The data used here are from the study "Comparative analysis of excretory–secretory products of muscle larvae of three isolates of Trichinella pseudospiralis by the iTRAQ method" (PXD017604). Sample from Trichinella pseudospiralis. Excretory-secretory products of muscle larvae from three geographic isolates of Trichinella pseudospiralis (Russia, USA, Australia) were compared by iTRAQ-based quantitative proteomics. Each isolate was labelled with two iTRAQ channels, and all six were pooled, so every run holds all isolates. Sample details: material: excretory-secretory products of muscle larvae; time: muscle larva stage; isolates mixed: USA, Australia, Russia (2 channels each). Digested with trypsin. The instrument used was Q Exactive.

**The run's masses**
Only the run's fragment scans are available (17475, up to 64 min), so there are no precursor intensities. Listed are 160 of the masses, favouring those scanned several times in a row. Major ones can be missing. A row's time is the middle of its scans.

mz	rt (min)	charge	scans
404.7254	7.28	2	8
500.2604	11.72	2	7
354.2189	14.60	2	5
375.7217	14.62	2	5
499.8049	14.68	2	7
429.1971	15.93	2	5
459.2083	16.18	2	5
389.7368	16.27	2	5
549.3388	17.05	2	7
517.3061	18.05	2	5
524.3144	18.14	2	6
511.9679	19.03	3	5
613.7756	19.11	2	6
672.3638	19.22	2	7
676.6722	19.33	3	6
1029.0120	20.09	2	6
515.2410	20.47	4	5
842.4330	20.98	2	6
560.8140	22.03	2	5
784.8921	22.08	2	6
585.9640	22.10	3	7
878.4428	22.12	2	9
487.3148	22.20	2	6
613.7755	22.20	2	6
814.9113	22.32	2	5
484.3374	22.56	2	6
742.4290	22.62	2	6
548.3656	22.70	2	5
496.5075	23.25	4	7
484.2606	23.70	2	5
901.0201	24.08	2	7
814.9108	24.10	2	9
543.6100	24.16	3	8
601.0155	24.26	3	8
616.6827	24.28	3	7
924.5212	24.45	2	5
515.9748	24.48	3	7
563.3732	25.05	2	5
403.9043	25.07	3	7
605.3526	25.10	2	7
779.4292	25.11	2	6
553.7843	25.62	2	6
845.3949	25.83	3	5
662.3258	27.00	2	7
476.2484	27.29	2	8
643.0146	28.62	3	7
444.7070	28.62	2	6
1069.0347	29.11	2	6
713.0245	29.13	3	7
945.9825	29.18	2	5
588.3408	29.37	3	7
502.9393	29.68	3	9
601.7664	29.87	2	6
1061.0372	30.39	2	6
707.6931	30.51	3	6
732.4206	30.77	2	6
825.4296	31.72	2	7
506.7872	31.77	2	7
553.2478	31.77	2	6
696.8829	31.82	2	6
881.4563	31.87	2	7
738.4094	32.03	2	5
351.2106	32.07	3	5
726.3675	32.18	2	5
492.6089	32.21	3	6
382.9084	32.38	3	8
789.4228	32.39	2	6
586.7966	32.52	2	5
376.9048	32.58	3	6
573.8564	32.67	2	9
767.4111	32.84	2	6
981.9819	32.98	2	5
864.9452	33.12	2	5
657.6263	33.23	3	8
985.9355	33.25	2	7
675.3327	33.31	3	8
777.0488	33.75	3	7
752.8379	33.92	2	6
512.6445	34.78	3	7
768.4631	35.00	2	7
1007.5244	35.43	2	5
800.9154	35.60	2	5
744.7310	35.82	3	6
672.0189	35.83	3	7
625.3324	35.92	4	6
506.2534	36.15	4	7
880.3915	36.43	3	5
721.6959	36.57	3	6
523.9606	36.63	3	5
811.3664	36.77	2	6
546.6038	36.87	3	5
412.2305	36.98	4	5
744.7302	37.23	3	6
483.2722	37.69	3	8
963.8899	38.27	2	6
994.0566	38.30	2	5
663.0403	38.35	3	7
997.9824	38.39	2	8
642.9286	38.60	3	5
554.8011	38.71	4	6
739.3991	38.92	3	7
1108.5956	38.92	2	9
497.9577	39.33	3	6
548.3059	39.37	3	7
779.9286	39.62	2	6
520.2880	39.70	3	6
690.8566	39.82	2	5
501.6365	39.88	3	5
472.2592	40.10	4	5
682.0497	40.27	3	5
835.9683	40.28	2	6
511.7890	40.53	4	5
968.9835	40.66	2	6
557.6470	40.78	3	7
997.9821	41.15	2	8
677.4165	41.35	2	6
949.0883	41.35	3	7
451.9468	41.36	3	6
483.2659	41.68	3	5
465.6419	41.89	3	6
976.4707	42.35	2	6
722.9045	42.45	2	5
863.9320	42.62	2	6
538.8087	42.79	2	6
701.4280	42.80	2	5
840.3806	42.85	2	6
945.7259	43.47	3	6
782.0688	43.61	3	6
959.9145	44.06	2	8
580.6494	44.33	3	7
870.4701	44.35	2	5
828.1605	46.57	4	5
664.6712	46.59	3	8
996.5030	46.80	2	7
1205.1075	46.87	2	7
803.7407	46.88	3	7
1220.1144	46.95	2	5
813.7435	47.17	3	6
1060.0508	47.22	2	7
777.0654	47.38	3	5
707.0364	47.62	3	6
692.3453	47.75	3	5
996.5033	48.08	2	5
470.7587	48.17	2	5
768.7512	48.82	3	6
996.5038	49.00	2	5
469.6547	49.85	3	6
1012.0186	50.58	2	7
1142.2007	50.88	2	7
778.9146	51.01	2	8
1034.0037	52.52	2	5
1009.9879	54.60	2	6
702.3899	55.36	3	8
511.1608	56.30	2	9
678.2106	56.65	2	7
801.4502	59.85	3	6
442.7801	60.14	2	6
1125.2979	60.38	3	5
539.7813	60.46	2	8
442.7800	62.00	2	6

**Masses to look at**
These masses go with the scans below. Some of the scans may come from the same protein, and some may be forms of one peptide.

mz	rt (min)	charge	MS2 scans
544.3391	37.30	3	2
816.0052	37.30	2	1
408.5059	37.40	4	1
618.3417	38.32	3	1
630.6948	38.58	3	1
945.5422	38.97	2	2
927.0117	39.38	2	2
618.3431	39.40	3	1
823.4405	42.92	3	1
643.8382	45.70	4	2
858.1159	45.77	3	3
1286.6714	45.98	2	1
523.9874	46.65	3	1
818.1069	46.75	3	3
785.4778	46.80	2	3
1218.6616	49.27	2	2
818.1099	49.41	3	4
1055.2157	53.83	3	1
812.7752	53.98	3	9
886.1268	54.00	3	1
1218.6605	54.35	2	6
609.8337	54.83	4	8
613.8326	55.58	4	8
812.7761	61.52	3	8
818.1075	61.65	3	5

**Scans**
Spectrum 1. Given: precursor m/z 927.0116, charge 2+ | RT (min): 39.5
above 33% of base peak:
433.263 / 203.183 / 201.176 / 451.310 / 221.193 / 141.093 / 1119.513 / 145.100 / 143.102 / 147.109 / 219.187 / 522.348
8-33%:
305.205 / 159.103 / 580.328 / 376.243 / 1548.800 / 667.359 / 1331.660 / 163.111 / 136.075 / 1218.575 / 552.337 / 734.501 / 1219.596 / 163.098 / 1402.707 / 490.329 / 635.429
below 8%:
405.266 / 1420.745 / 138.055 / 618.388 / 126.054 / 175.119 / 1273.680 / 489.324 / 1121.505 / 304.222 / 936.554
Assignment: (itraq8)-QFSSYSDVLAK(itraq8) (prob. 0.99)
Source protein: Uncharacterized protein (T4D_9123, A0A0V1G001)
Annotated peaks: 451.310 = y1+, 522.348 = y2+, 635.429 = y3+, 734.501 = y4+, 936.554 = y6+, 1273.680 = y9+, 1420.745 = y10+, 433.263 = b1+, 580.328 = b2+, 667.359 = b3+, 1119.513 = b7+, 1218.575 = b8+, 1331.660 = b9+, 1402.707 = b10+, 405.266 = a1+, 552.337 = a2+, 136.075 = Imm-Y

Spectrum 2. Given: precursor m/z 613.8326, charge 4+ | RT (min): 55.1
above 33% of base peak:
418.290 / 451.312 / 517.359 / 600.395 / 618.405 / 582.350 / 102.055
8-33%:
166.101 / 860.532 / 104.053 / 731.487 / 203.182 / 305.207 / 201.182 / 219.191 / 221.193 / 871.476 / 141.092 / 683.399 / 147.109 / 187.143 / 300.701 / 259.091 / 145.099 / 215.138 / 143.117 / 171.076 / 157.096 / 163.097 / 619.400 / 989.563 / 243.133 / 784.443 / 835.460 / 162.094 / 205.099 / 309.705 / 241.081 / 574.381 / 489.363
Assignment: (itraq8)-LVTLEETSSM(ox)GISTTMK(itraq8) (prob. 0.45) / (itraq8)-LVTLEESSTM(ox)GISTTMK(itraq8) (prob. 0.40)
The evidence is split between these peptides.
Source protein: Uncharacterized protein (T4D_9123, A0A0V1G001), if the peptide is right
Annotated peaks for the first candidate: 451.312 = y1+, 582.350 = y2+, 683.399 = y3+, 784.443 = y4+, 871.476 = y5+, 418.290 = b1+, 517.359 = b2+, 618.405 = b3+, 731.487 = b4+, 860.532 = b5+, 989.563 = b6+, 600.395 = b3-H2O+, 489.363 = a2+, 187.143 = int TL-CO, 215.138 = int TL, 241.081 = int EE-H2O, 243.133 = int LE, 259.091 = int EE, 102.055 = Imm-E, 104.053 = Imm-M, 305.207 = intact tag

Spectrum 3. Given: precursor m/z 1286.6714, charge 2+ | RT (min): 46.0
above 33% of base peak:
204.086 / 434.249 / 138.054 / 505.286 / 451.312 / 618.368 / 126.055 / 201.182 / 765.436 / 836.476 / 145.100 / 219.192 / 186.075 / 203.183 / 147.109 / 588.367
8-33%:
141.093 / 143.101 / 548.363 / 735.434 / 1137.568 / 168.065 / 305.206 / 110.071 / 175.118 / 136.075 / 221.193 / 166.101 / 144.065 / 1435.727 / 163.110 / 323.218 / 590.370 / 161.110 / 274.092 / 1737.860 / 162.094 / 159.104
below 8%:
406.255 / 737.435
Assignment: (itraq8)-EALFAWDSQQNSGVFHK(itraq8) (prob. 0.99)
Source protein: a variant or close relative of Uncharacterized protein (T4D_9123, A0A0V1G001)
Annotated peaks: 451.312 = y1+, 588.367 = y2+, 735.434 = y3+, 1435.727 = y10+, 434.249 = b1+, 505.286 = b2+, 618.368 = b3+, 765.436 = b4+, 836.476 = b5+, 1137.568 = b7+, 406.255 = a1+, 590.370 = a3+, 737.435 = a4+, 110.071 = Imm-H, 305.206 = intact tag

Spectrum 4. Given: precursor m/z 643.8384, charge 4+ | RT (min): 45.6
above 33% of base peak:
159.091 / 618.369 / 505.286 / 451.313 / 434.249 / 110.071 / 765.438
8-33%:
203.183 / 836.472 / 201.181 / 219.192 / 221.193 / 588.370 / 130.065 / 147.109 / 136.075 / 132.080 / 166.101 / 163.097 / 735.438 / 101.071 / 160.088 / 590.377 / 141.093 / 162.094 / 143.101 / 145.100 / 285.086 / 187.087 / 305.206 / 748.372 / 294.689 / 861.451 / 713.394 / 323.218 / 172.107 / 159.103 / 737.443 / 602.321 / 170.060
The same neutral mass as scan 3, at another charge and at about the same time. Shared peaks include scan 3's b1+, b2+, b3+, b4+, b5+, y1+, y2+ and y3+.
Assignment: (itraq8)-EALFAWDSQQNSGVFHK(itraq8) (prob. 0.99)
Source protein: a variant or close relative of Uncharacterized protein (T4D_9123, A0A0V1G001)
Annotated peaks: 451.313 = y1+, 588.370 = y2+, 294.689 = y2++, 735.438 = y3+, 434.249 = b1+, 505.286 = b2+, 618.369 = b3+, 765.438 = b4+, 836.472 = b5+, 602.321 = y8-NH3++, 590.377 = a3+, 737.443 = a4+, 101.071 = Imm-Q, 110.071 = Imm-H, 159.091 = Imm-W

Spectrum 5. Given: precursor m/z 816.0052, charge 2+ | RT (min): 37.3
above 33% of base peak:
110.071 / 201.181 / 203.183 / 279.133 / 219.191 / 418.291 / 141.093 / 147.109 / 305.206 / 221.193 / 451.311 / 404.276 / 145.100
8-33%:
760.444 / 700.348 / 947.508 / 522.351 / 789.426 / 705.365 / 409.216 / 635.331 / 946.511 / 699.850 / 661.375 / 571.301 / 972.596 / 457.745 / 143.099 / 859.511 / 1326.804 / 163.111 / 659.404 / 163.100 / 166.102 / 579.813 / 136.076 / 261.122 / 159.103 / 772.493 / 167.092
Assignment: (itraq8)-IENVVLHAK(itraq8) (prob. 0.99)
Source protein: Uncharacterized protein (T4A_6762, A0A0V0YBA3)
Annotated peaks: 451.311 = y1+, 522.351 = y2+, 659.404 = y3+, 772.493 = y4+, 418.291 = b1+, 661.375 = b3+, 760.444 = b4+, 859.511 = b5+, 972.596 = b6+, 110.071 = Imm-H

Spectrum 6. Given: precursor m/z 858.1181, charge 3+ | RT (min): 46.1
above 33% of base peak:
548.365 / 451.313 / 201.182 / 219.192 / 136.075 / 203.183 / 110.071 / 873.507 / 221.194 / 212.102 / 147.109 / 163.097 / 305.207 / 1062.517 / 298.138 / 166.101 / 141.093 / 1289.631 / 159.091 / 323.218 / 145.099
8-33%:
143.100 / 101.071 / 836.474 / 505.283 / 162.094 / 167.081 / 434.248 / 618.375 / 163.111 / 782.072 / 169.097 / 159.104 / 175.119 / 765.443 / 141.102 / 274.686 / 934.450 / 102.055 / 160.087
Same neutral mass as scan 3, in a different charge state and at about the same time. Recurring here: that scan's b1+, b2+, b3+, b4+, b5+ and y1+.
Assignment: (itraq8)-EALFAWDSQQNSGVFHK(itraq8) (prob. 0.90)
Source protein: a variant or close relative of Uncharacterized protein (T4D_9123, A0A0V1G001)
Annotated peaks: 451.313 = y1+, 434.248 = b1+, 505.283 = b2+, 618.375 = b3+, 765.443 = b4+, 836.474 = b5+, 101.071 = Imm-Q, 102.055 = Imm-E, 110.071 = Imm-H, 159.091 = Imm-W

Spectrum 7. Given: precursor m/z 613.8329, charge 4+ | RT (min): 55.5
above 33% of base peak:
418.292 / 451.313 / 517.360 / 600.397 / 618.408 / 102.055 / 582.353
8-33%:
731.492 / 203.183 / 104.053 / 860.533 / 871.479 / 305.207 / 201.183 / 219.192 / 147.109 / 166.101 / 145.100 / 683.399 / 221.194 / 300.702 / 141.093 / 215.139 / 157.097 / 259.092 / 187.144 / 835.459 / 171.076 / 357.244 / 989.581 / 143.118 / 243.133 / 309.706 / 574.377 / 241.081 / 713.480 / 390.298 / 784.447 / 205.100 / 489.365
Assignment: (itraq8)-LVTLEETSSM(ox)GISTTMK(itraq8) (prob. 0.45) / (itraq8)-LVTLEESSTM(ox)GISTTMK(itraq8) (prob. 0.40)
The evidence is split between these peptides.
Source protein: Uncharacterized protein (T4D_9123, A0A0V1G001), if the peptide is right
Annotated peaks for the first candidate: 451.313 = y1+, 582.353 = y2+, 683.399 = y3+, 784.447 = y4+, 871.479 = y5+, 418.292 = b1+, 517.360 = b2+, 618.408 = b3+, 731.492 = b4+, 860.533 = b5+, 989.581 = b6+, 600.397 = b3-H2O+, 713.480 = b4-H2O+, 390.298 = a1+, 489.365 = a2+, 187.144 = int TL-CO, 215.139 = int TL, 241.081 = int EE-H2O, 243.133 = int LE, 259.092 = int EE, 102.055 = Imm-E, 104.053 = Imm-M, 305.207 = intact tag

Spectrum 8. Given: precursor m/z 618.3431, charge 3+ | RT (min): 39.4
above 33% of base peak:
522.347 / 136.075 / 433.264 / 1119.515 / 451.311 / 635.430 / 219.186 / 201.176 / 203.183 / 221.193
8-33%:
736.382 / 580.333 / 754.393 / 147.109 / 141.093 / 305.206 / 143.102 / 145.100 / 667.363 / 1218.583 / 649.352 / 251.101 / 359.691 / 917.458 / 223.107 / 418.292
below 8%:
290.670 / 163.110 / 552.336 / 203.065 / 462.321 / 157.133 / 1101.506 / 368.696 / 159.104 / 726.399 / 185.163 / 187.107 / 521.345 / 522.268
The same neutral mass as scan 1, in a different charge state and at about the same time. Shared peaks include that scan's b1+, b2+, b3+, b7+, b8+, y1+, y2+ and y3+.
Assignment: (itraq8)-QFSSYSDVLAK(itraq8) (prob. 0.99)
Source protein: Uncharacterized protein (T4D_9123, A0A0V1G001)
Annotated peaks: 451.311 = y1+, 522.347 = y2+, 635.430 = y3+, 433.264 = b1+, 580.333 = b2+, 667.363 = b3+, 754.393 = b4+, 917.458 = b5+, 1119.515 = b7+, 1218.583 = b8+, 649.352 = b3-H2O+, 736.382 = b4-H2O+, 1101.506 = b7-H2O+, 552.336 = a2+, 726.399 = a4+, 203.065 = int SD, 223.107 = int SY-CO, 251.101 = int SY, 136.075 = Imm-Y, 305.206 = intact tag

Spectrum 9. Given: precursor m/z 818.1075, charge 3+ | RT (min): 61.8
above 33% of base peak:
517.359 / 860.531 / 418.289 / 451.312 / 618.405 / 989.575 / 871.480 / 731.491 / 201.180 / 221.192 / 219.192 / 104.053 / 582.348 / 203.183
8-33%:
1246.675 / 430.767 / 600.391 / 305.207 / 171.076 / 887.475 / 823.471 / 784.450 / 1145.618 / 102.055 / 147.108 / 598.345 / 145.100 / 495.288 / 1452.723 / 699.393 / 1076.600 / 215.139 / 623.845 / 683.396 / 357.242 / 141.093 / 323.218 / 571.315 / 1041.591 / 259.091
Assignment: (itraq8)-LVTLEESSTM(ox)GISTTMK(itraq8) (prob. 0.98)
Source protein: a variant or close relative of Uncharacterized protein (T4D_9123, A0A0V1G001)
Annotated peaks: 451.312 = y1+, 582.348 = y2+, 683.396 = y3+, 784.450 = y4+, 871.480 = y5+, 1041.591 = y7+, 418.289 = b1+, 517.359 = b2+, 618.405 = b3+, 731.491 = b4+, 860.531 = b5+, 989.575 = b6+, 1076.600 = b7+, 600.391 = b3-H2O+, 1145.618 = b8-H2O+, 1246.675 = b9-H2O+, 215.139 = int TL, 259.091 = int EE, 102.055 = Imm-E, 104.053 = Imm-M, 305.207 = intact tag

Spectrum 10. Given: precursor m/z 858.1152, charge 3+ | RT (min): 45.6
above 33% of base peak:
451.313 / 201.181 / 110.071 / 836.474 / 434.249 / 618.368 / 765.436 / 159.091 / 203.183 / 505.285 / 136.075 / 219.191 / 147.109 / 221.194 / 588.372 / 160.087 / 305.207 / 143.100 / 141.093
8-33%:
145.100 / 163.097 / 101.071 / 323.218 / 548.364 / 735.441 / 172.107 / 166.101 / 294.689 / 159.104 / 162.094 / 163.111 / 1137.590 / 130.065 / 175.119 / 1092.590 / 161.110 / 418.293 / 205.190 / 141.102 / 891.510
The same neutral mass as scan 4, at another charge and at about the same time. The peaks in common include that scan's b2+, b3+, b4+, b5+, y1+, y2+, y2++ and y3+.
Assignment: (itraq8)-EALFAWDSQQNSGVFHK(itraq8) (prob. 0.99)
Source protein: a variant or close relative of Uncharacterized protein (T4D_9123, A0A0V1G001)
Annotated peaks: 451.313 = y1+, 588.372 = y2+, 294.689 = y2++, 735.441 = y3+, 1092.590 = y7+, 434.249 = b1+, 505.285 = b2+, 618.368 = b3+, 765.436 = b4+, 836.474 = b5+, 1137.590 = b7+, 101.071 = Imm-Q, 110.071 = Imm-H, 159.091 = Imm-W, 305.207 = intact tag

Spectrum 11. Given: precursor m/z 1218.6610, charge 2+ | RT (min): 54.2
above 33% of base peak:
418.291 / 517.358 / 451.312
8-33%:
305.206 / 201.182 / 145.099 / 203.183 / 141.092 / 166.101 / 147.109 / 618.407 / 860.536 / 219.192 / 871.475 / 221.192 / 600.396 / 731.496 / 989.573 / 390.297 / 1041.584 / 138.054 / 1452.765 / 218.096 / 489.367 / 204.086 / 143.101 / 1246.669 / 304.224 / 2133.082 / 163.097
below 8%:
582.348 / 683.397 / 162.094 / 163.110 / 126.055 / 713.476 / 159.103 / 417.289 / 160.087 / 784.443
Relative to scan 9, the neutral mass is about 15.99 Da lighter. Shared peaks include that scan's b5+, b6+, y1+, y2+, y3+, y4+, y5+ and y7+.
Assignment: (itraq8)-LVTLEESSTMGISTTMK(itraq8) (prob. 0.50) / (itraq8)-LVTLEETSSMGISTTMK(itraq8) (prob. 0.45)
The evidence is split between these peptides.
Source protein: a variant or close relative of Uncharacterized protein (T4D_9123, A0A0V1G001), if the peptide is right
Annotated peaks for the first candidate: 451.312 = y1+, 582.348 = y2+, 683.397 = y3+, 784.443 = y4+, 871.475 = y5+, 1041.584 = y7+, 418.291 = b1+, 517.358 = b2+, 618.407 = b3+, 731.496 = b4+, 860.536 = b5+, 989.573 = b6+, 600.396 = b3-H2O+, 713.476 = b4-H2O+, 1246.669 = b9-H2O+, 390.297 = a1+, 489.367 = a2+, 305.206 = intact tag

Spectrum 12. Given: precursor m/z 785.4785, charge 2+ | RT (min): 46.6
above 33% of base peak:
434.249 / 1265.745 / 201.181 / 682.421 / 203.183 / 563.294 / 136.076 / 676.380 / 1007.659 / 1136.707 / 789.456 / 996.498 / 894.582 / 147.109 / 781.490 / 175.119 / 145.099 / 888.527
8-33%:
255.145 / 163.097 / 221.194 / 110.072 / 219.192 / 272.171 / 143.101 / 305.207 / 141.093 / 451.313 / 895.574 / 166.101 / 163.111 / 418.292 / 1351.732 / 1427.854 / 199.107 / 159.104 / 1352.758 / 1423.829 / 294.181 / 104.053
Assignment: (itraq8)-EELIVPTIVPR (prob. 0.99)
Source protein: Uncharacterized protein (T4D_9123, A0A0V1G001)
Annotated peaks: 175.119 = y1+, 272.171 = y2+, 682.421 = y6+, 781.490 = y7+, 894.582 = y8+, 1007.659 = y9+, 1136.707 = y10+, 434.249 = b1+, 563.294 = b2+, 676.380 = b3+, 789.456 = b4+, 888.527 = b5+, 255.145 = y2-NH3+, 199.107 = int PT

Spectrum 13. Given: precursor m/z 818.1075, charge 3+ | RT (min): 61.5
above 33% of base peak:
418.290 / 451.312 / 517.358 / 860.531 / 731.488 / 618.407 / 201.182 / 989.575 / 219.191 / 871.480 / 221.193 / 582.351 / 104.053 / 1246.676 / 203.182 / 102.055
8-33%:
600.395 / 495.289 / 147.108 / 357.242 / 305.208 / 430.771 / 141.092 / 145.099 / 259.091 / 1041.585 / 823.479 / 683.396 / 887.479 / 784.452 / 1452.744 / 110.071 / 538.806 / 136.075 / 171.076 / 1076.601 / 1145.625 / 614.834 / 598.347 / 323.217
Same precursor as scan 9 and at about the same time. The peaks in common include that scan's b6+, b7+, y1+, y2+, y3+, y4+, y5+ and y7+.
Assignment: (itraq8)-LVTLEESSTM(ox)GISTTMK(itraq8) (prob. 0.99)
Source protein: a variant or close relative of Uncharacterized protein (T4D_9123, A0A0V1G001)
Annotated peaks: 451.312 = y1+, 582.351 = y2+, 683.396 = y3+, 784.452 = y4+, 871.480 = y5+, 1041.585 = y7+, 418.290 = b1+, 517.358 = b2+, 618.407 = b3+, 731.488 = b4+, 860.531 = b5+, 989.575 = b6+, 1076.601 = b7+, 600.395 = b3-H2O+, 1145.625 = b8-H2O+, 1246.676 = b9-H2O+, 259.091 = int EE, 102.055 = Imm-E, 104.053 = Imm-M, 305.208 = intact tag

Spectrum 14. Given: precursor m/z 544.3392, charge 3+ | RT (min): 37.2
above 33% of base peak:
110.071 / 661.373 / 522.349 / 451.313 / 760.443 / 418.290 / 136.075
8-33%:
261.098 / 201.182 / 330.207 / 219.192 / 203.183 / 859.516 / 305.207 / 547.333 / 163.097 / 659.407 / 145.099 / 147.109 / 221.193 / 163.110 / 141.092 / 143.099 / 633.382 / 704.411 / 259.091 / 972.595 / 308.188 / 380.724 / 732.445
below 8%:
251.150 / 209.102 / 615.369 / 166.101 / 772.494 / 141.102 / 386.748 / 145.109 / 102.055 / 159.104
Same neutral mass as scan 5, at another charge and at about the same time. The peaks in common include that scan's b3+, b4+, b5+, b6+, y1+, y2+, y3+ and y4+.
Assignment: (itraq8)-IENVVLHAK(itraq8) (prob. 0.99)
Source protein: Uncharacterized protein (T4A_6762, A0A0V0YBA3)
Annotated peaks: 451.313 = y1+, 522.349 = y2+, 659.407 = y3+, 330.207 = y3++, 772.494 = y4+, 386.748 = y4++, 418.290 = b1+, 547.333 = b2+, 661.373 = b3+, 760.443 = b4+, 859.516 = b5+, 972.595 = b6+, 633.382 = a3+, 732.445 = a4+, 209.102 = int HA, 251.150 = int LH, 102.055 = Imm-E, 110.071 = Imm-H, 305.207 = intact tag

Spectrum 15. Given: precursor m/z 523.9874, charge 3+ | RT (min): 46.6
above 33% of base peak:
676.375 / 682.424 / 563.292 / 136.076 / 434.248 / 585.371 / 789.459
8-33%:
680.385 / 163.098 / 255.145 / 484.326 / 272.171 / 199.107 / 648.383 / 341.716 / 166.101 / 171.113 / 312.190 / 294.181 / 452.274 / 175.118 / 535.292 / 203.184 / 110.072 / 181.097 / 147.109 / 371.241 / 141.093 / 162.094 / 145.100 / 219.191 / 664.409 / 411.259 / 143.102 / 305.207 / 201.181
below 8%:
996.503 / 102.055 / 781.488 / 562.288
The same neutral mass as scan 12, in a different charge state and at about the same time. Recurring here: that scan's b1+, b2+, b3+, b4+, y1+, y2+, y6+ and y7+.
Assignment: (itraq8)-EELIVPTIVPR (prob. 0.99)
Source protein: Uncharacterized protein (T4D_9123, A0A0V1G001)
Annotated peaks: 175.118 = y1+, 272.171 = y2+, 371.241 = y3+, 484.326 = y4+, 585.371 = y5+, 682.424 = y6+, 341.716 = y6++, 781.488 = y7+, 434.248 = b1+, 563.292 = b2+, 676.375 = b3+, 789.459 = b4+, 255.145 = y2-NH3+, 664.409 = y6-H2O+, 648.383 = a3+, 171.113 = int PT-CO, 181.097 = int PT-H2O, 199.107 = int PT, 294.181 = int PTI-H2O, 312.190 = int PTI, 411.259 = int IVPT, 102.055 = Imm-E

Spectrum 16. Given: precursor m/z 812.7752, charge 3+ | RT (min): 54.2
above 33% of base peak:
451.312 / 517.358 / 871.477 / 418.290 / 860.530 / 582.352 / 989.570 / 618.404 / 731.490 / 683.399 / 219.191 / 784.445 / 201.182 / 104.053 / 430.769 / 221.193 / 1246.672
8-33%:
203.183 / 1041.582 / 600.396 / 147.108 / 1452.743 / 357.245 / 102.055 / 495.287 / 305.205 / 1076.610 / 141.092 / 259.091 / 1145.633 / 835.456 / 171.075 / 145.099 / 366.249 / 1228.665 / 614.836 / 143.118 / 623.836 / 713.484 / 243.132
Compared with scan 9, this peptide measures about 16.00 Da lighter. Shared peaks include scan 9's b6+, b7+, y1+, y2+, y3+, y4+, y5+ and y7+.
Assignment: (itraq8)-LVTLEESSTMGISTTMK(itraq8) (prob. 0.95)
Source protein: a variant or close relative of Uncharacterized protein (T4D_9123, A0A0V1G001)
Annotated peaks: 451.312 = y1+, 582.352 = y2+, 683.399 = y3+, 784.445 = y4+, 871.477 = y5+, 1041.582 = y7+, 418.290 = b1+, 517.358 = b2+, 618.404 = b3+, 731.490 = b4+, 860.530 = b5+, 989.570 = b6+, 1076.610 = b7+, 1452.743 = b11+, 600.396 = b3-H2O+, 713.484 = b4-H2O+, 1145.633 = b8-H2O+, 1246.672 = b9-H2O+, 243.132 = int LE, 259.091 = int EE, 102.055 = Imm-E, 104.053 = Imm-M

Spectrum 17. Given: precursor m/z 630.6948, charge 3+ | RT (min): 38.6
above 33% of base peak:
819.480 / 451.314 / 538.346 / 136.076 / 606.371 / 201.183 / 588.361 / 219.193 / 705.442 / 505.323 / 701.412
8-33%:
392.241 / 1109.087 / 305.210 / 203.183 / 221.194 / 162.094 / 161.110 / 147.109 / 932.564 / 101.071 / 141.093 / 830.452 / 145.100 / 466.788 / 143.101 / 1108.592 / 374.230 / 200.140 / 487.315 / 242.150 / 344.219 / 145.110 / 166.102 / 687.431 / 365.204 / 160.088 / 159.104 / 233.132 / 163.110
Assignment: (itraq8)-SLTVNLQEYSK(itraq8) (prob. 0.99)
Source protein: Uncharacterized protein (T4A_6762, A0A0V0YBA3)
Annotated peaks: 451.314 = y1+, 538.346 = y2+, 701.412 = y3+, 830.452 = y4+, 392.241 = b1+, 505.323 = b2+, 606.371 = b3+, 705.442 = b4+, 819.480 = b5+, 932.564 = b6+, 487.315 = b2-H2O+, 588.361 = b3-H2O+, 687.431 = b4-H2O+, 242.150 = int LQ, 101.071 = Imm-Q, 136.076 = Imm-Y, 305.210 = intact tag

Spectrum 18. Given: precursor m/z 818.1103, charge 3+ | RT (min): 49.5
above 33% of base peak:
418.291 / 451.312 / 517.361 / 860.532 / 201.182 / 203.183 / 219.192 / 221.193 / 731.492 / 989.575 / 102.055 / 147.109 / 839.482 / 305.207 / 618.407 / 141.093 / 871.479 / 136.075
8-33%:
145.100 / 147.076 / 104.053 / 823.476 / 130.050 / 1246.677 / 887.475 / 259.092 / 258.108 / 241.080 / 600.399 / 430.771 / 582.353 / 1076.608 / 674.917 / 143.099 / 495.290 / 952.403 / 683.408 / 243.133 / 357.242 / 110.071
The same precursor as scan 9, but 12 min earlier. Recurring here: scan 9's b4+, b5+, b6+, b7+, y1+, y2+, y3+ and y5+.
Assignment: (itraq8)-LVTLEESSTM(ox)GISTTMK(itraq8) (prob. 0.90) / (itraq8)-LVTLEETSSM(ox)GISTTMK(itraq8) (prob. 0.05)
Source protein: a variant or close relative of Uncharacterized protein (T4D_9123, A0A0V1G001)
Annotated peaks for the first candidate: 451.312 = y1+, 582.353 = y2+, 683.408 = y3+, 871.479 = y5+, 418.291 = b1+, 517.361 = b2+, 618.407 = b3+, 731.492 = b4+, 860.532 = b5+, 989.575 = b6+, 1076.608 = b7+, 600.399 = b3-H2O+, 1246.677 = b9-H2O+, 241.080 = int EE-H2O, 243.133 = int LE, 259.092 = int EE, 102.055 = Imm-E, 104.053 = Imm-M, 305.207 = intact tag

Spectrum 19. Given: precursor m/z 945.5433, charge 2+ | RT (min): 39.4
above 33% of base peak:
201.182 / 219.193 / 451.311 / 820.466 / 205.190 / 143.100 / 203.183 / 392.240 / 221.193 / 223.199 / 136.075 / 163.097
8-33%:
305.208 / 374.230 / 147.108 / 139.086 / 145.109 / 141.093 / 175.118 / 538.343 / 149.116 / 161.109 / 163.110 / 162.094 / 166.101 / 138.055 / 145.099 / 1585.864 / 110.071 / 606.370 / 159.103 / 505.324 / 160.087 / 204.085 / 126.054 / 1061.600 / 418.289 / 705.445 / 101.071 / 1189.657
Same neutral mass as scan 17, in a different charge state. The peaks in common include scan 17's b1+, b2+, b3+, y1+ and y2+.
Assignment: (itraq8)-SLTVNLQEYSK(itraq8) (prob. 0.98)
Source protein: Uncharacterized protein (T4A_6762, A0A0V0YBA3)
Annotated peaks: 451.311 = y1+, 538.343 = y2+, 392.240 = b1+, 505.324 = b2+, 606.370 = b3+, 1189.657 = b8+, 101.071 = Imm-Q, 136.075 = Imm-Y, 305.208 = intact tag

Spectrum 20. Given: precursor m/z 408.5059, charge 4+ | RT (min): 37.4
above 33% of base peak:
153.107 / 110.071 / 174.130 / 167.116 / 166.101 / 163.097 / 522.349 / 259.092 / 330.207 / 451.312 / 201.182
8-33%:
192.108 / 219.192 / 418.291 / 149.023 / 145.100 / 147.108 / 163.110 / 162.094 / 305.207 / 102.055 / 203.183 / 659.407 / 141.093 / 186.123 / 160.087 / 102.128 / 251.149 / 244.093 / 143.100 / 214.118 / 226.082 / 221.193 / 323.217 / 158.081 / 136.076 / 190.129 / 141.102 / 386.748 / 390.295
Same neutral mass as scan 14, at another charge and at about the same time. Recurring here: scan 14's b1+, y1+, y2+, y3+, y3++ and y4++.
Assignment: (itraq8)-IENVVLHAK(itraq8) (prob. 0.99)
Source protein: Uncharacterized protein (T4A_6762, A0A0V0YBA3)
Annotated peaks: 451.312 = y1+, 522.349 = y2+, 659.407 = y3+, 330.207 = y3++, 386.748 = y4++, 418.291 = b1+, 390.295 = a1+, 102.055 = Imm-E, 110.071 = Imm-H, 305.207 = intact tag

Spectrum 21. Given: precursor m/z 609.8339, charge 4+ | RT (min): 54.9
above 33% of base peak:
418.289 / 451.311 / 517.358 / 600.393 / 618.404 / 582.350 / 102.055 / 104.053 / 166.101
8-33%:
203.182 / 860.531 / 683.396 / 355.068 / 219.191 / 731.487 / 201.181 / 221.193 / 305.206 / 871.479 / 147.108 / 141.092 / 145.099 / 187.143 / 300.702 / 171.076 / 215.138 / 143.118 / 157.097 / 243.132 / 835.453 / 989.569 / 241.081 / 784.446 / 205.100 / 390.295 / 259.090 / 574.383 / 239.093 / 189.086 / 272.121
Assignment: (itraq8)-LVTLEETSSMGISTTMK(itraq8) (prob. 0.45) / (itraq8)-LVTLEESSTMGISTTMK(itraq8) (prob. 0.40)
The evidence is split between these peptides.
Source protein: Uncharacterized protein (T4D_9123, A0A0V1G001), if the peptide is right
Annotated peaks for the first candidate: 451.311 = y1+, 582.350 = y2+, 683.396 = y3+, 784.446 = y4+, 871.479 = y5+, 418.289 = b1+, 517.358 = b2+, 618.404 = b3+, 731.487 = b4+, 860.531 = b5+, 989.569 = b6+, 600.393 = b3-H2O+, 390.295 = a1+, 171.076 = int TS-H2O, 187.143 = int TL-CO, 189.086 = int TS, 215.138 = int TL, 241.081 = int EE-H2O, 243.132 = int LE, 259.090 = int EE, 102.055 = Imm-E, 104.053 = Imm-M, 305.206 = intact tag

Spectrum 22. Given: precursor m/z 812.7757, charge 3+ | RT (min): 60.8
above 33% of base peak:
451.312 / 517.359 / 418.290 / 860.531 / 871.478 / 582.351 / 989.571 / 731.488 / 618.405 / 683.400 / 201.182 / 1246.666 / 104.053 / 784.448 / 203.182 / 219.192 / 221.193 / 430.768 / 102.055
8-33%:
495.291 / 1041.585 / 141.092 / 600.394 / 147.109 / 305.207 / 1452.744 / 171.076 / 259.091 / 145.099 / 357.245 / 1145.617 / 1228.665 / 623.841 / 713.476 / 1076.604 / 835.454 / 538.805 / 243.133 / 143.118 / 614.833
Same precursor as scan 16, but 7 min later. The peaks in common include that scan's b7+, b11+, y1+, y2+, y3+, y4+, y5+ and y7+.
Assignment: (itraq8)-LVTLEESSTMGISTTMK(itraq8) (prob. 0.99)
Source protein: a variant or close relative of Uncharacterized protein (T4D_9123, A0A0V1G001)
Annotated peaks: 451.312 = y1+, 582.351 = y2+, 683.400 = y3+, 784.448 = y4+, 871.478 = y5+, 1041.585 = y7+, 418.290 = b1+, 517.359 = b2+, 618.405 = b3+, 731.488 = b4+, 860.531 = b5+, 989.571 = b6+, 1076.604 = b7+, 1452.744 = b11+, 600.394 = b3-H2O+, 713.476 = b4-H2O+, 1145.617 = b8-H2O+, 1246.666 = b9-H2O+, 243.133 = int LE, 259.091 = int EE, 102.055 = Imm-E, 104.053 = Imm-M

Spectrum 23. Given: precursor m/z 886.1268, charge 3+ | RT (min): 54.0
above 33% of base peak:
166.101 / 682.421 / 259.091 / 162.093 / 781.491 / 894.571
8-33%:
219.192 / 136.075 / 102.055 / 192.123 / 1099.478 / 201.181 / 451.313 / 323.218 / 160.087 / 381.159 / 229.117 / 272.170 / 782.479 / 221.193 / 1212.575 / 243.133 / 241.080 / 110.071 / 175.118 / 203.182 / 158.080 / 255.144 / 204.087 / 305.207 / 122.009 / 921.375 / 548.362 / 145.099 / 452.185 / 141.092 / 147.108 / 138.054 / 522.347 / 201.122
Compared with scan 12, this peptide measures about 1086.42 Da heavier. Shared peaks include scan 12's y1+, y2+, y6+, y7+ and y8+.
Assignment: NPSTATVTC(mmts)IEEVEELIVPTIVPR (prob. 0.90)
Source protein: Uncharacterized protein (T4D_9123, A0A0V1G001)
Annotated peaks: 175.118 = y1+, 272.170 = y2+, 682.421 = y6+, 781.491 = y7+, 894.571 = y8+, 921.375 = b9+, 255.144 = y2-NH3+, 102.055 = Imm-E

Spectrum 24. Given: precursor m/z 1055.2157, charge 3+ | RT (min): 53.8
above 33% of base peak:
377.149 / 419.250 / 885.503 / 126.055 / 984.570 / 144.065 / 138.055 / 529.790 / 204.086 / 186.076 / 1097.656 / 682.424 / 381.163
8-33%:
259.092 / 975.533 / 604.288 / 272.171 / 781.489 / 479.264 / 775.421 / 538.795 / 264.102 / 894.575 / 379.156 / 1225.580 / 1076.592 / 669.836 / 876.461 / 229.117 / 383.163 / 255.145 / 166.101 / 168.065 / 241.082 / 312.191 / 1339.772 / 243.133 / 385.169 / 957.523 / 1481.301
Assignment: none found

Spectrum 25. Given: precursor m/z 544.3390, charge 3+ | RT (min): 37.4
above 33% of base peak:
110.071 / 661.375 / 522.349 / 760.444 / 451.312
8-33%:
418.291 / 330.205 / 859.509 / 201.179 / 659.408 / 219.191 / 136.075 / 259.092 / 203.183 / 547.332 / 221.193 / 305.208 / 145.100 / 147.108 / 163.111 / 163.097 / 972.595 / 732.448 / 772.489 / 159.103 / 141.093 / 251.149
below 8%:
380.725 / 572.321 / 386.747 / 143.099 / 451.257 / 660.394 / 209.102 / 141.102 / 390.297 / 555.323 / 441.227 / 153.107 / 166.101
The same precursor as scan 14 and at about the same time. Shared peaks include scan 14's b5+, b6+, y1+, y2+, y3+, y3++, y4+ and y4++.
Assignment: (itraq8)-IENVVLHAK(itraq8) (prob. 0.99)
Source protein: Uncharacterized protein (T4A_6762, A0A0V0YBA3)
Annotated peaks: 451.312 = y1+, 522.349 = y2+, 659.408 = y3+, 330.205 = y3++, 772.489 = y4+, 386.747 = y4++, 418.291 = b1+, 547.332 = b2+, 661.375 = b3+, 760.444 = b4+, 859.509 = b5+, 972.595 = b6+, 555.323 = b7++, 390.297 = a1+, 732.448 = a4+, 209.102 = int HA, 251.149 = int LH, 110.071 = Imm-H, 305.208 = intact tag

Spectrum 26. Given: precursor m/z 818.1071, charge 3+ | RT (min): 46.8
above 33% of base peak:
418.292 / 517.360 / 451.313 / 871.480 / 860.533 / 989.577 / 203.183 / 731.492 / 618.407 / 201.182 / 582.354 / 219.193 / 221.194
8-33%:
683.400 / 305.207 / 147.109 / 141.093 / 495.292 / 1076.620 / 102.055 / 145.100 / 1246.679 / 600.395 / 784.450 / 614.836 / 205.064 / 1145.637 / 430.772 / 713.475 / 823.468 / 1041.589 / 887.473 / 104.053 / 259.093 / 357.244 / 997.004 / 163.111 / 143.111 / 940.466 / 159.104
Same precursor as scan 9, but 15 min earlier. Shared peaks include that scan's b5+, b6+, y1+, y2+, y3+, y4+, y5+ and y7+.
Assignment: (itraq8)-LVTLEESSTM(ox)GISTTMK(itraq8) (prob. 0.90) / (itraq8)-LVTLEETSSM(ox)GISTTMK(itraq8) (prob. 0.10)
The evidence is split between these peptides.
Source protein: a variant or close relative of Uncharacterized protein (T4D_9123, A0A0V1G001)
Annotated peaks for the first candidate: 451.313 = y1+, 582.354 = y2+, 683.400 = y3+, 784.450 = y4+, 871.480 = y5+, 1041.589 = y7+, 418.292 = b1+, 517.360 = b2+, 618.407 = b3+, 731.492 = b4+, 860.533 = b5+, 989.577 = b6+, 600.395 = b3-H2O+, 713.475 = b4-H2O+, 1145.637 = b8-H2O+, 1246.679 = b9-H2O+, 205.064 = int M(ox)G, 259.093 = int EE, 102.055 = Imm-E, 104.053 = Imm-M

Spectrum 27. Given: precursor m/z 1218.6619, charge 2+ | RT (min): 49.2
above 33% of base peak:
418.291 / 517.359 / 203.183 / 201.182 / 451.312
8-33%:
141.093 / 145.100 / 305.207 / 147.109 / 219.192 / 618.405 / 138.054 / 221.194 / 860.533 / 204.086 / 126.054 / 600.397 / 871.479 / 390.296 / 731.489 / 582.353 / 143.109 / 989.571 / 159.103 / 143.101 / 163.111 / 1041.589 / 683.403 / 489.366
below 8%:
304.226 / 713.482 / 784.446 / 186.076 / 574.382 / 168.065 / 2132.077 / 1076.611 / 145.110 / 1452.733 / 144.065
The same neutral mass as scan 22, at another charge, but 12 min earlier. The peaks in common include that scan's b7+, b11+, y1+, y2+, y3+, y4+, y5+ and y7+.
Assignment: (itraq8)-LVTLEESSTMGISTTMK(itraq8) (prob. 0.90) / (itraq8)-LVTLEETSSMGISTTMK(itraq8) (prob. 0.05)
The evidence is split between these peptides.
Source protein: a variant or close relative of Uncharacterized protein (T4D_9123, A0A0V1G001)
Annotated peaks for the first candidate: 451.312 = y1+, 582.353 = y2+, 683.403 = y3+, 784.446 = y4+, 871.479 = y5+, 1041.589 = y7+, 418.291 = b1+, 517.359 = b2+, 618.405 = b3+, 731.489 = b4+, 860.533 = b5+, 989.571 = b6+, 1076.611 = b7+, 1452.733 = b11+, 600.397 = b3-H2O+, 713.482 = b4-H2O+, 390.296 = a1+, 489.366 = a2+

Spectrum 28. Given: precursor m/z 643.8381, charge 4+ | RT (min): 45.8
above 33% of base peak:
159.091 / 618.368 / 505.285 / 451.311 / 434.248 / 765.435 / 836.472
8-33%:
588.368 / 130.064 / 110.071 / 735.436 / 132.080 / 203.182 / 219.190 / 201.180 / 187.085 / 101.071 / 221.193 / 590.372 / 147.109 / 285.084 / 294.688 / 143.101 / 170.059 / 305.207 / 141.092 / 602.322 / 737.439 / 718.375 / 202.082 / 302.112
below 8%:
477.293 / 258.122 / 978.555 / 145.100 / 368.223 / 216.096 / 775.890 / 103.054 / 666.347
The same neutral mass as scan 10, at another charge and at about the same time. Recurring here: that scan's b2+, b3+, b4+, b5+, y1+, y2+, y2++ and y3+.
Assignment: (itraq8)-EALFAWDSQQNSGVFHK(itraq8) (prob. 0.99)
Source protein: a variant or close relative of Uncharacterized protein (T4D_9123, A0A0V1G001)
Annotated peaks: 451.311 = y1+, 588.368 = y2+, 294.688 = y2++, 735.436 = y3+, 368.223 = y3++, 978.555 = y6+, 718.375 = y10++, 775.890 = y11++, 434.248 = b1+, 505.285 = b2+, 618.368 = b3+, 765.435 = b4+, 836.472 = b5+, 602.322 = y8-NH3++, 666.347 = y9-NH3++, 477.293 = a2+, 590.372 = a3+, 737.439 = a4+, 202.082 = int NS, 216.096 = int SQ, 258.122 = int AW, 302.112 = int WD, 101.071 = Imm-Q, 110.071 = Imm-H, 159.091 = Imm-W, 305.207 = intact tag

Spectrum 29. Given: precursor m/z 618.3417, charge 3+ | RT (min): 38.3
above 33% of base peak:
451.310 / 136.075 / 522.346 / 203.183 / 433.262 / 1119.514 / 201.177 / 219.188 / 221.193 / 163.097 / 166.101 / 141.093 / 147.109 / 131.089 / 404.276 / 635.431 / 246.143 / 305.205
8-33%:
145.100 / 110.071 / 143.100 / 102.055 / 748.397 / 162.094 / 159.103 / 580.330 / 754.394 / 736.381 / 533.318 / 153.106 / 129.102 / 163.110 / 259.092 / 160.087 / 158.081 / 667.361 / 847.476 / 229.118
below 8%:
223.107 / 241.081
Same precursor as scan 8. The peaks in common include that scan's b1+, b2+, b3+, b4+, b7+, y1+, y2+ and y3+.
Assignment: (itraq8)-QFSSYSDVLAK(itraq8) (prob. 0.99)
Source protein: Uncharacterized protein (T4D_9123, A0A0V1G001)
Annotated peaks: 451.310 = y1+, 522.346 = y2+, 635.431 = y3+, 433.262 = b1+, 580.330 = b2+, 667.361 = b3+, 754.394 = b4+, 1119.514 = b7+, 736.381 = b4-H2O+, 136.075 = Imm-Y, 305.205 = intact tag

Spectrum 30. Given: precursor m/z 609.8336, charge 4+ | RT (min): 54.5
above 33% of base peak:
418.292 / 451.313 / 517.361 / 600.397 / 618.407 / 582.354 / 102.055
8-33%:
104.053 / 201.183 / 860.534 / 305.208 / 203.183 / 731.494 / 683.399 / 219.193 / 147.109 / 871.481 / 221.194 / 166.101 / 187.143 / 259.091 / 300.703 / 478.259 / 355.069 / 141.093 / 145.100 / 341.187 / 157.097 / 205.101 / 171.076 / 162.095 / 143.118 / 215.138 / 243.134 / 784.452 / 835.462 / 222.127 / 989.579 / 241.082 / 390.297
Assignment: (itraq8)-LVTLEETSSMGISTTMK(itraq8) (prob. 0.45) / (itraq8)-LVTLEESSTMGISTTMK(itraq8) (prob. 0.45)
The evidence is split between these peptides.
Source protein: Uncharacterized protein (T4D_9123, A0A0V1G001), if the peptide is right
Annotated peaks for the first candidate: 451.313 = y1+, 582.354 = y2+, 683.399 = y3+, 784.452 = y4+, 871.481 = y5+, 418.292 = b1+, 517.361 = b2+, 618.407 = b3+, 731.494 = b4+, 860.534 = b5+, 989.579 = b6+, 600.397 = b3-H2O+, 390.297 = a1+, 187.143 = int TL-CO, 215.138 = int TL, 241.082 = int EE-H2O, 243.134 = int LE, 259.091 = int EE, 102.055 = Imm-E, 104.053 = Imm-M, 305.208 = intact tag

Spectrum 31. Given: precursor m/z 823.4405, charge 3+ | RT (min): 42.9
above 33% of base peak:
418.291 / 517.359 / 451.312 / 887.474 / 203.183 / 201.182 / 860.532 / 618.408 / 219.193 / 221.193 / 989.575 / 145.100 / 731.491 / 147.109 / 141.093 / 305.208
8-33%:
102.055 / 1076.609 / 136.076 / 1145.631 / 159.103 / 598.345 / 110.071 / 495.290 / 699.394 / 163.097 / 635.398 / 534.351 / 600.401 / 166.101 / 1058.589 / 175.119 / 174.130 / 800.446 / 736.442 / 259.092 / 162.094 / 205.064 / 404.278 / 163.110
Against scan 18, this peptide measures about 15.99 Da heavier. Shared peaks include that scan's b1+, b2+, b3+, b4+, b5+, b6+, b7+ and y1+. Shifted by that mass: scan 18's y2+ to 598.345, y3+ to 699.394, y5+ to 887.474.
Assignment: (itraq8)-LVTLEESSTM(ox)GISTTM(ox)K(itraq8) (prob. 0.99)
Source protein: a variant or close relative of Uncharacterized protein (T4D_9123, A0A0V1G001)
Annotated peaks: 451.312 = y1+, 598.345 = y2+, 699.394 = y3+, 800.446 = y4+, 887.474 = y5+, 418.291 = b1+, 517.359 = b2+, 618.408 = b3+, 731.491 = b4+, 860.532 = b5+, 989.575 = b6+, 1076.609 = b7+, 534.351 = y2-CH4SO+, 635.398 = y3-CH4SO+, 736.442 = y4-CH4SO+, 600.401 = b3-H2O+, 1058.589 = b7-H2O+, 1145.631 = b8-H2O+, 205.064 = int M(ox)G, 259.092 = int EE, 102.055 = Imm-E, 305.208 = intact tag

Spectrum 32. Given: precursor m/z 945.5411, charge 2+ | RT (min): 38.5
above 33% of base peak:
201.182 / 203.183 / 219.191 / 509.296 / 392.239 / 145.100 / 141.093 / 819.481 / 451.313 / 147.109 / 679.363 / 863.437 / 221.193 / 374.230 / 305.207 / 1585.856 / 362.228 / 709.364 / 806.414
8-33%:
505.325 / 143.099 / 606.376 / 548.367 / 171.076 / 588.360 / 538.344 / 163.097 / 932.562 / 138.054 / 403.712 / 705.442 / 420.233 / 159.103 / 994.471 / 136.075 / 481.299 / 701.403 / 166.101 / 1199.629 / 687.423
Same precursor as scan 19. Recurring here: that scan's b1+, b2+, b3+, y1+ and y2+.
Assignment: (itraq8)-SLTVNLQEYSK(itraq8) (prob. 0.99)
Source protein: Uncharacterized protein (T4A_6762, A0A0V0YBA3)
Annotated peaks: 451.313 = y1+, 538.344 = y2+, 701.403 = y3+, 392.239 = b1+, 505.325 = b2+, 606.376 = b3+, 705.442 = b4+, 819.481 = b5+, 932.562 = b6+, 588.360 = b3-H2O+, 687.423 = b4-H2O+, 136.075 = Imm-Y, 305.207 = intact tag

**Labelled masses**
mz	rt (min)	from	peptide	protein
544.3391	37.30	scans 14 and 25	(itraq8)-IENVVLHAK(itraq8)	Uncharacterized protein (A0A0V0YBA3)
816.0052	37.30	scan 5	(itraq8)-IENVVLHAK(itraq8)	Uncharacterized protein (A0A0V0YBA3)
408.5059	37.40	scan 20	(itraq8)-IENVVLHAK(itraq8)	Uncharacterized protein (A0A0V0YBA3)
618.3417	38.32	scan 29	(itraq8)-QFSSYSDVLAK(itraq8)	Uncharacterized protein (A0A0V1G001)
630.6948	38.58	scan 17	(itraq8)-SLTVNLQEYSK(itraq8)	Uncharacterized protein (A0A0V0YBA3)
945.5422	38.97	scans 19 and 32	(itraq8)-SLTVNLQEYSK(itraq8)	Uncharacterized protein (A0A0V0YBA3)
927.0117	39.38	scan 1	(itraq8)-QFSSYSDVLAK(itraq8)	Uncharacterized protein (A0A0V1G001)
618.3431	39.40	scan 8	(itraq8)-QFSSYSDVLAK(itraq8)	Uncharacterized protein (A0A0V1G001)
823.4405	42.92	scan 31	(itraq8)-LVTLEESSTM(ox)GISTTM(ox)K(itraq8)	a variant or close relative of Uncharacterized protein (A0A0V1G001)
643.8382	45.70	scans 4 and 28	(itraq8)-EALFAWDSQQNSGVFHK(itraq8)	a variant or close relative of Uncharacterized protein (A0A0V1G001)
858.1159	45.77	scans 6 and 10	(itraq8)-EALFAWDSQQNSGVFHK(itraq8)	a variant or close relative of Uncharacterized protein (A0A0V1G001)
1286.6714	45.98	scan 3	(itraq8)-EALFAWDSQQNSGVFHK(itraq8)	a variant or close relative of Uncharacterized protein (A0A0V1G001)
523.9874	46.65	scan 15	(itraq8)-EELIVPTIVPR	Uncharacterized protein (A0A0V1G001)
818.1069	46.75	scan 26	(itraq8)-LVTLEESSTM(ox)GISTTMK(itraq8)	a variant or close relative of Uncharacterized protein (A0A0V1G001)
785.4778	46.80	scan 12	(itraq8)-EELIVPTIVPR	Uncharacterized protein (A0A0V1G001)
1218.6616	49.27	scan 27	(itraq8)-LVTLEESSTMGISTTMK(itraq8)	a variant or close relative of Uncharacterized protein (A0A0V1G001)
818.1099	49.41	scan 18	(itraq8)-LVTLEESSTM(ox)GISTTMK(itraq8) (site uncertain)	a variant or close relative of Uncharacterized protein (A0A0V1G001)
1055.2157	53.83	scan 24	unassigned	-
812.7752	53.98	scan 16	(itraq8)-LVTLEESSTMGISTTMK(itraq8)	a variant or close relative of Uncharacterized protein (A0A0V1G001)
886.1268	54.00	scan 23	NPSTATVTC(mmts)IEEVEELIVPTIVPR	Uncharacterized protein (A0A0V1G001)
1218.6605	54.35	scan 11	(itraq8)-LVTLEESSTMGISTTMK(itraq8) (uncertain)	a variant or close relative of Uncharacterized protein (A0A0V1G001), if the peptide is right
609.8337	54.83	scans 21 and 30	(itraq8)-LVTLEETSSMGISTTMK(itraq8) (only a guess)	Uncharacterized protein (A0A0V1G001), if the peptide is right
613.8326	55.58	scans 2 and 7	(itraq8)-LVTLEETSSM(ox)GISTTMK(itraq8) (only a guess)	Uncharacterized protein (A0A0V1G001), if the peptide is right
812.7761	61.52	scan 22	(itraq8)-LVTLEESSTMGISTTMK(itraq8)	a variant or close relative of Uncharacterized protein (A0A0V1G001)
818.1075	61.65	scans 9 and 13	(itraq8)-LVTLEESSTM(ox)GISTTMK(itraq8)	a variant or close relative of Uncharacterized protein (A0A0V1G001)

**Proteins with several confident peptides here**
- Scans 1, 3, 4, 6, 8, 9, 10, 12, 13, 15, 16, 18, 22, 23, 26, 27, 28, 29 and 31: 5 peptides of Uncharacterized protein (T4D_9123, A0A0V1G001) or of its close relatives. Scans 2, 7, 11, 21 and 30 may belong here too.
- Scans 5, 14, 17, 19, 20, 25 and 32: 2 peptides of Uncharacterized protein (T4A_6762, A0A0V0YBA3). These scans cover residues 59-67 and 136-146 of its 186 residues.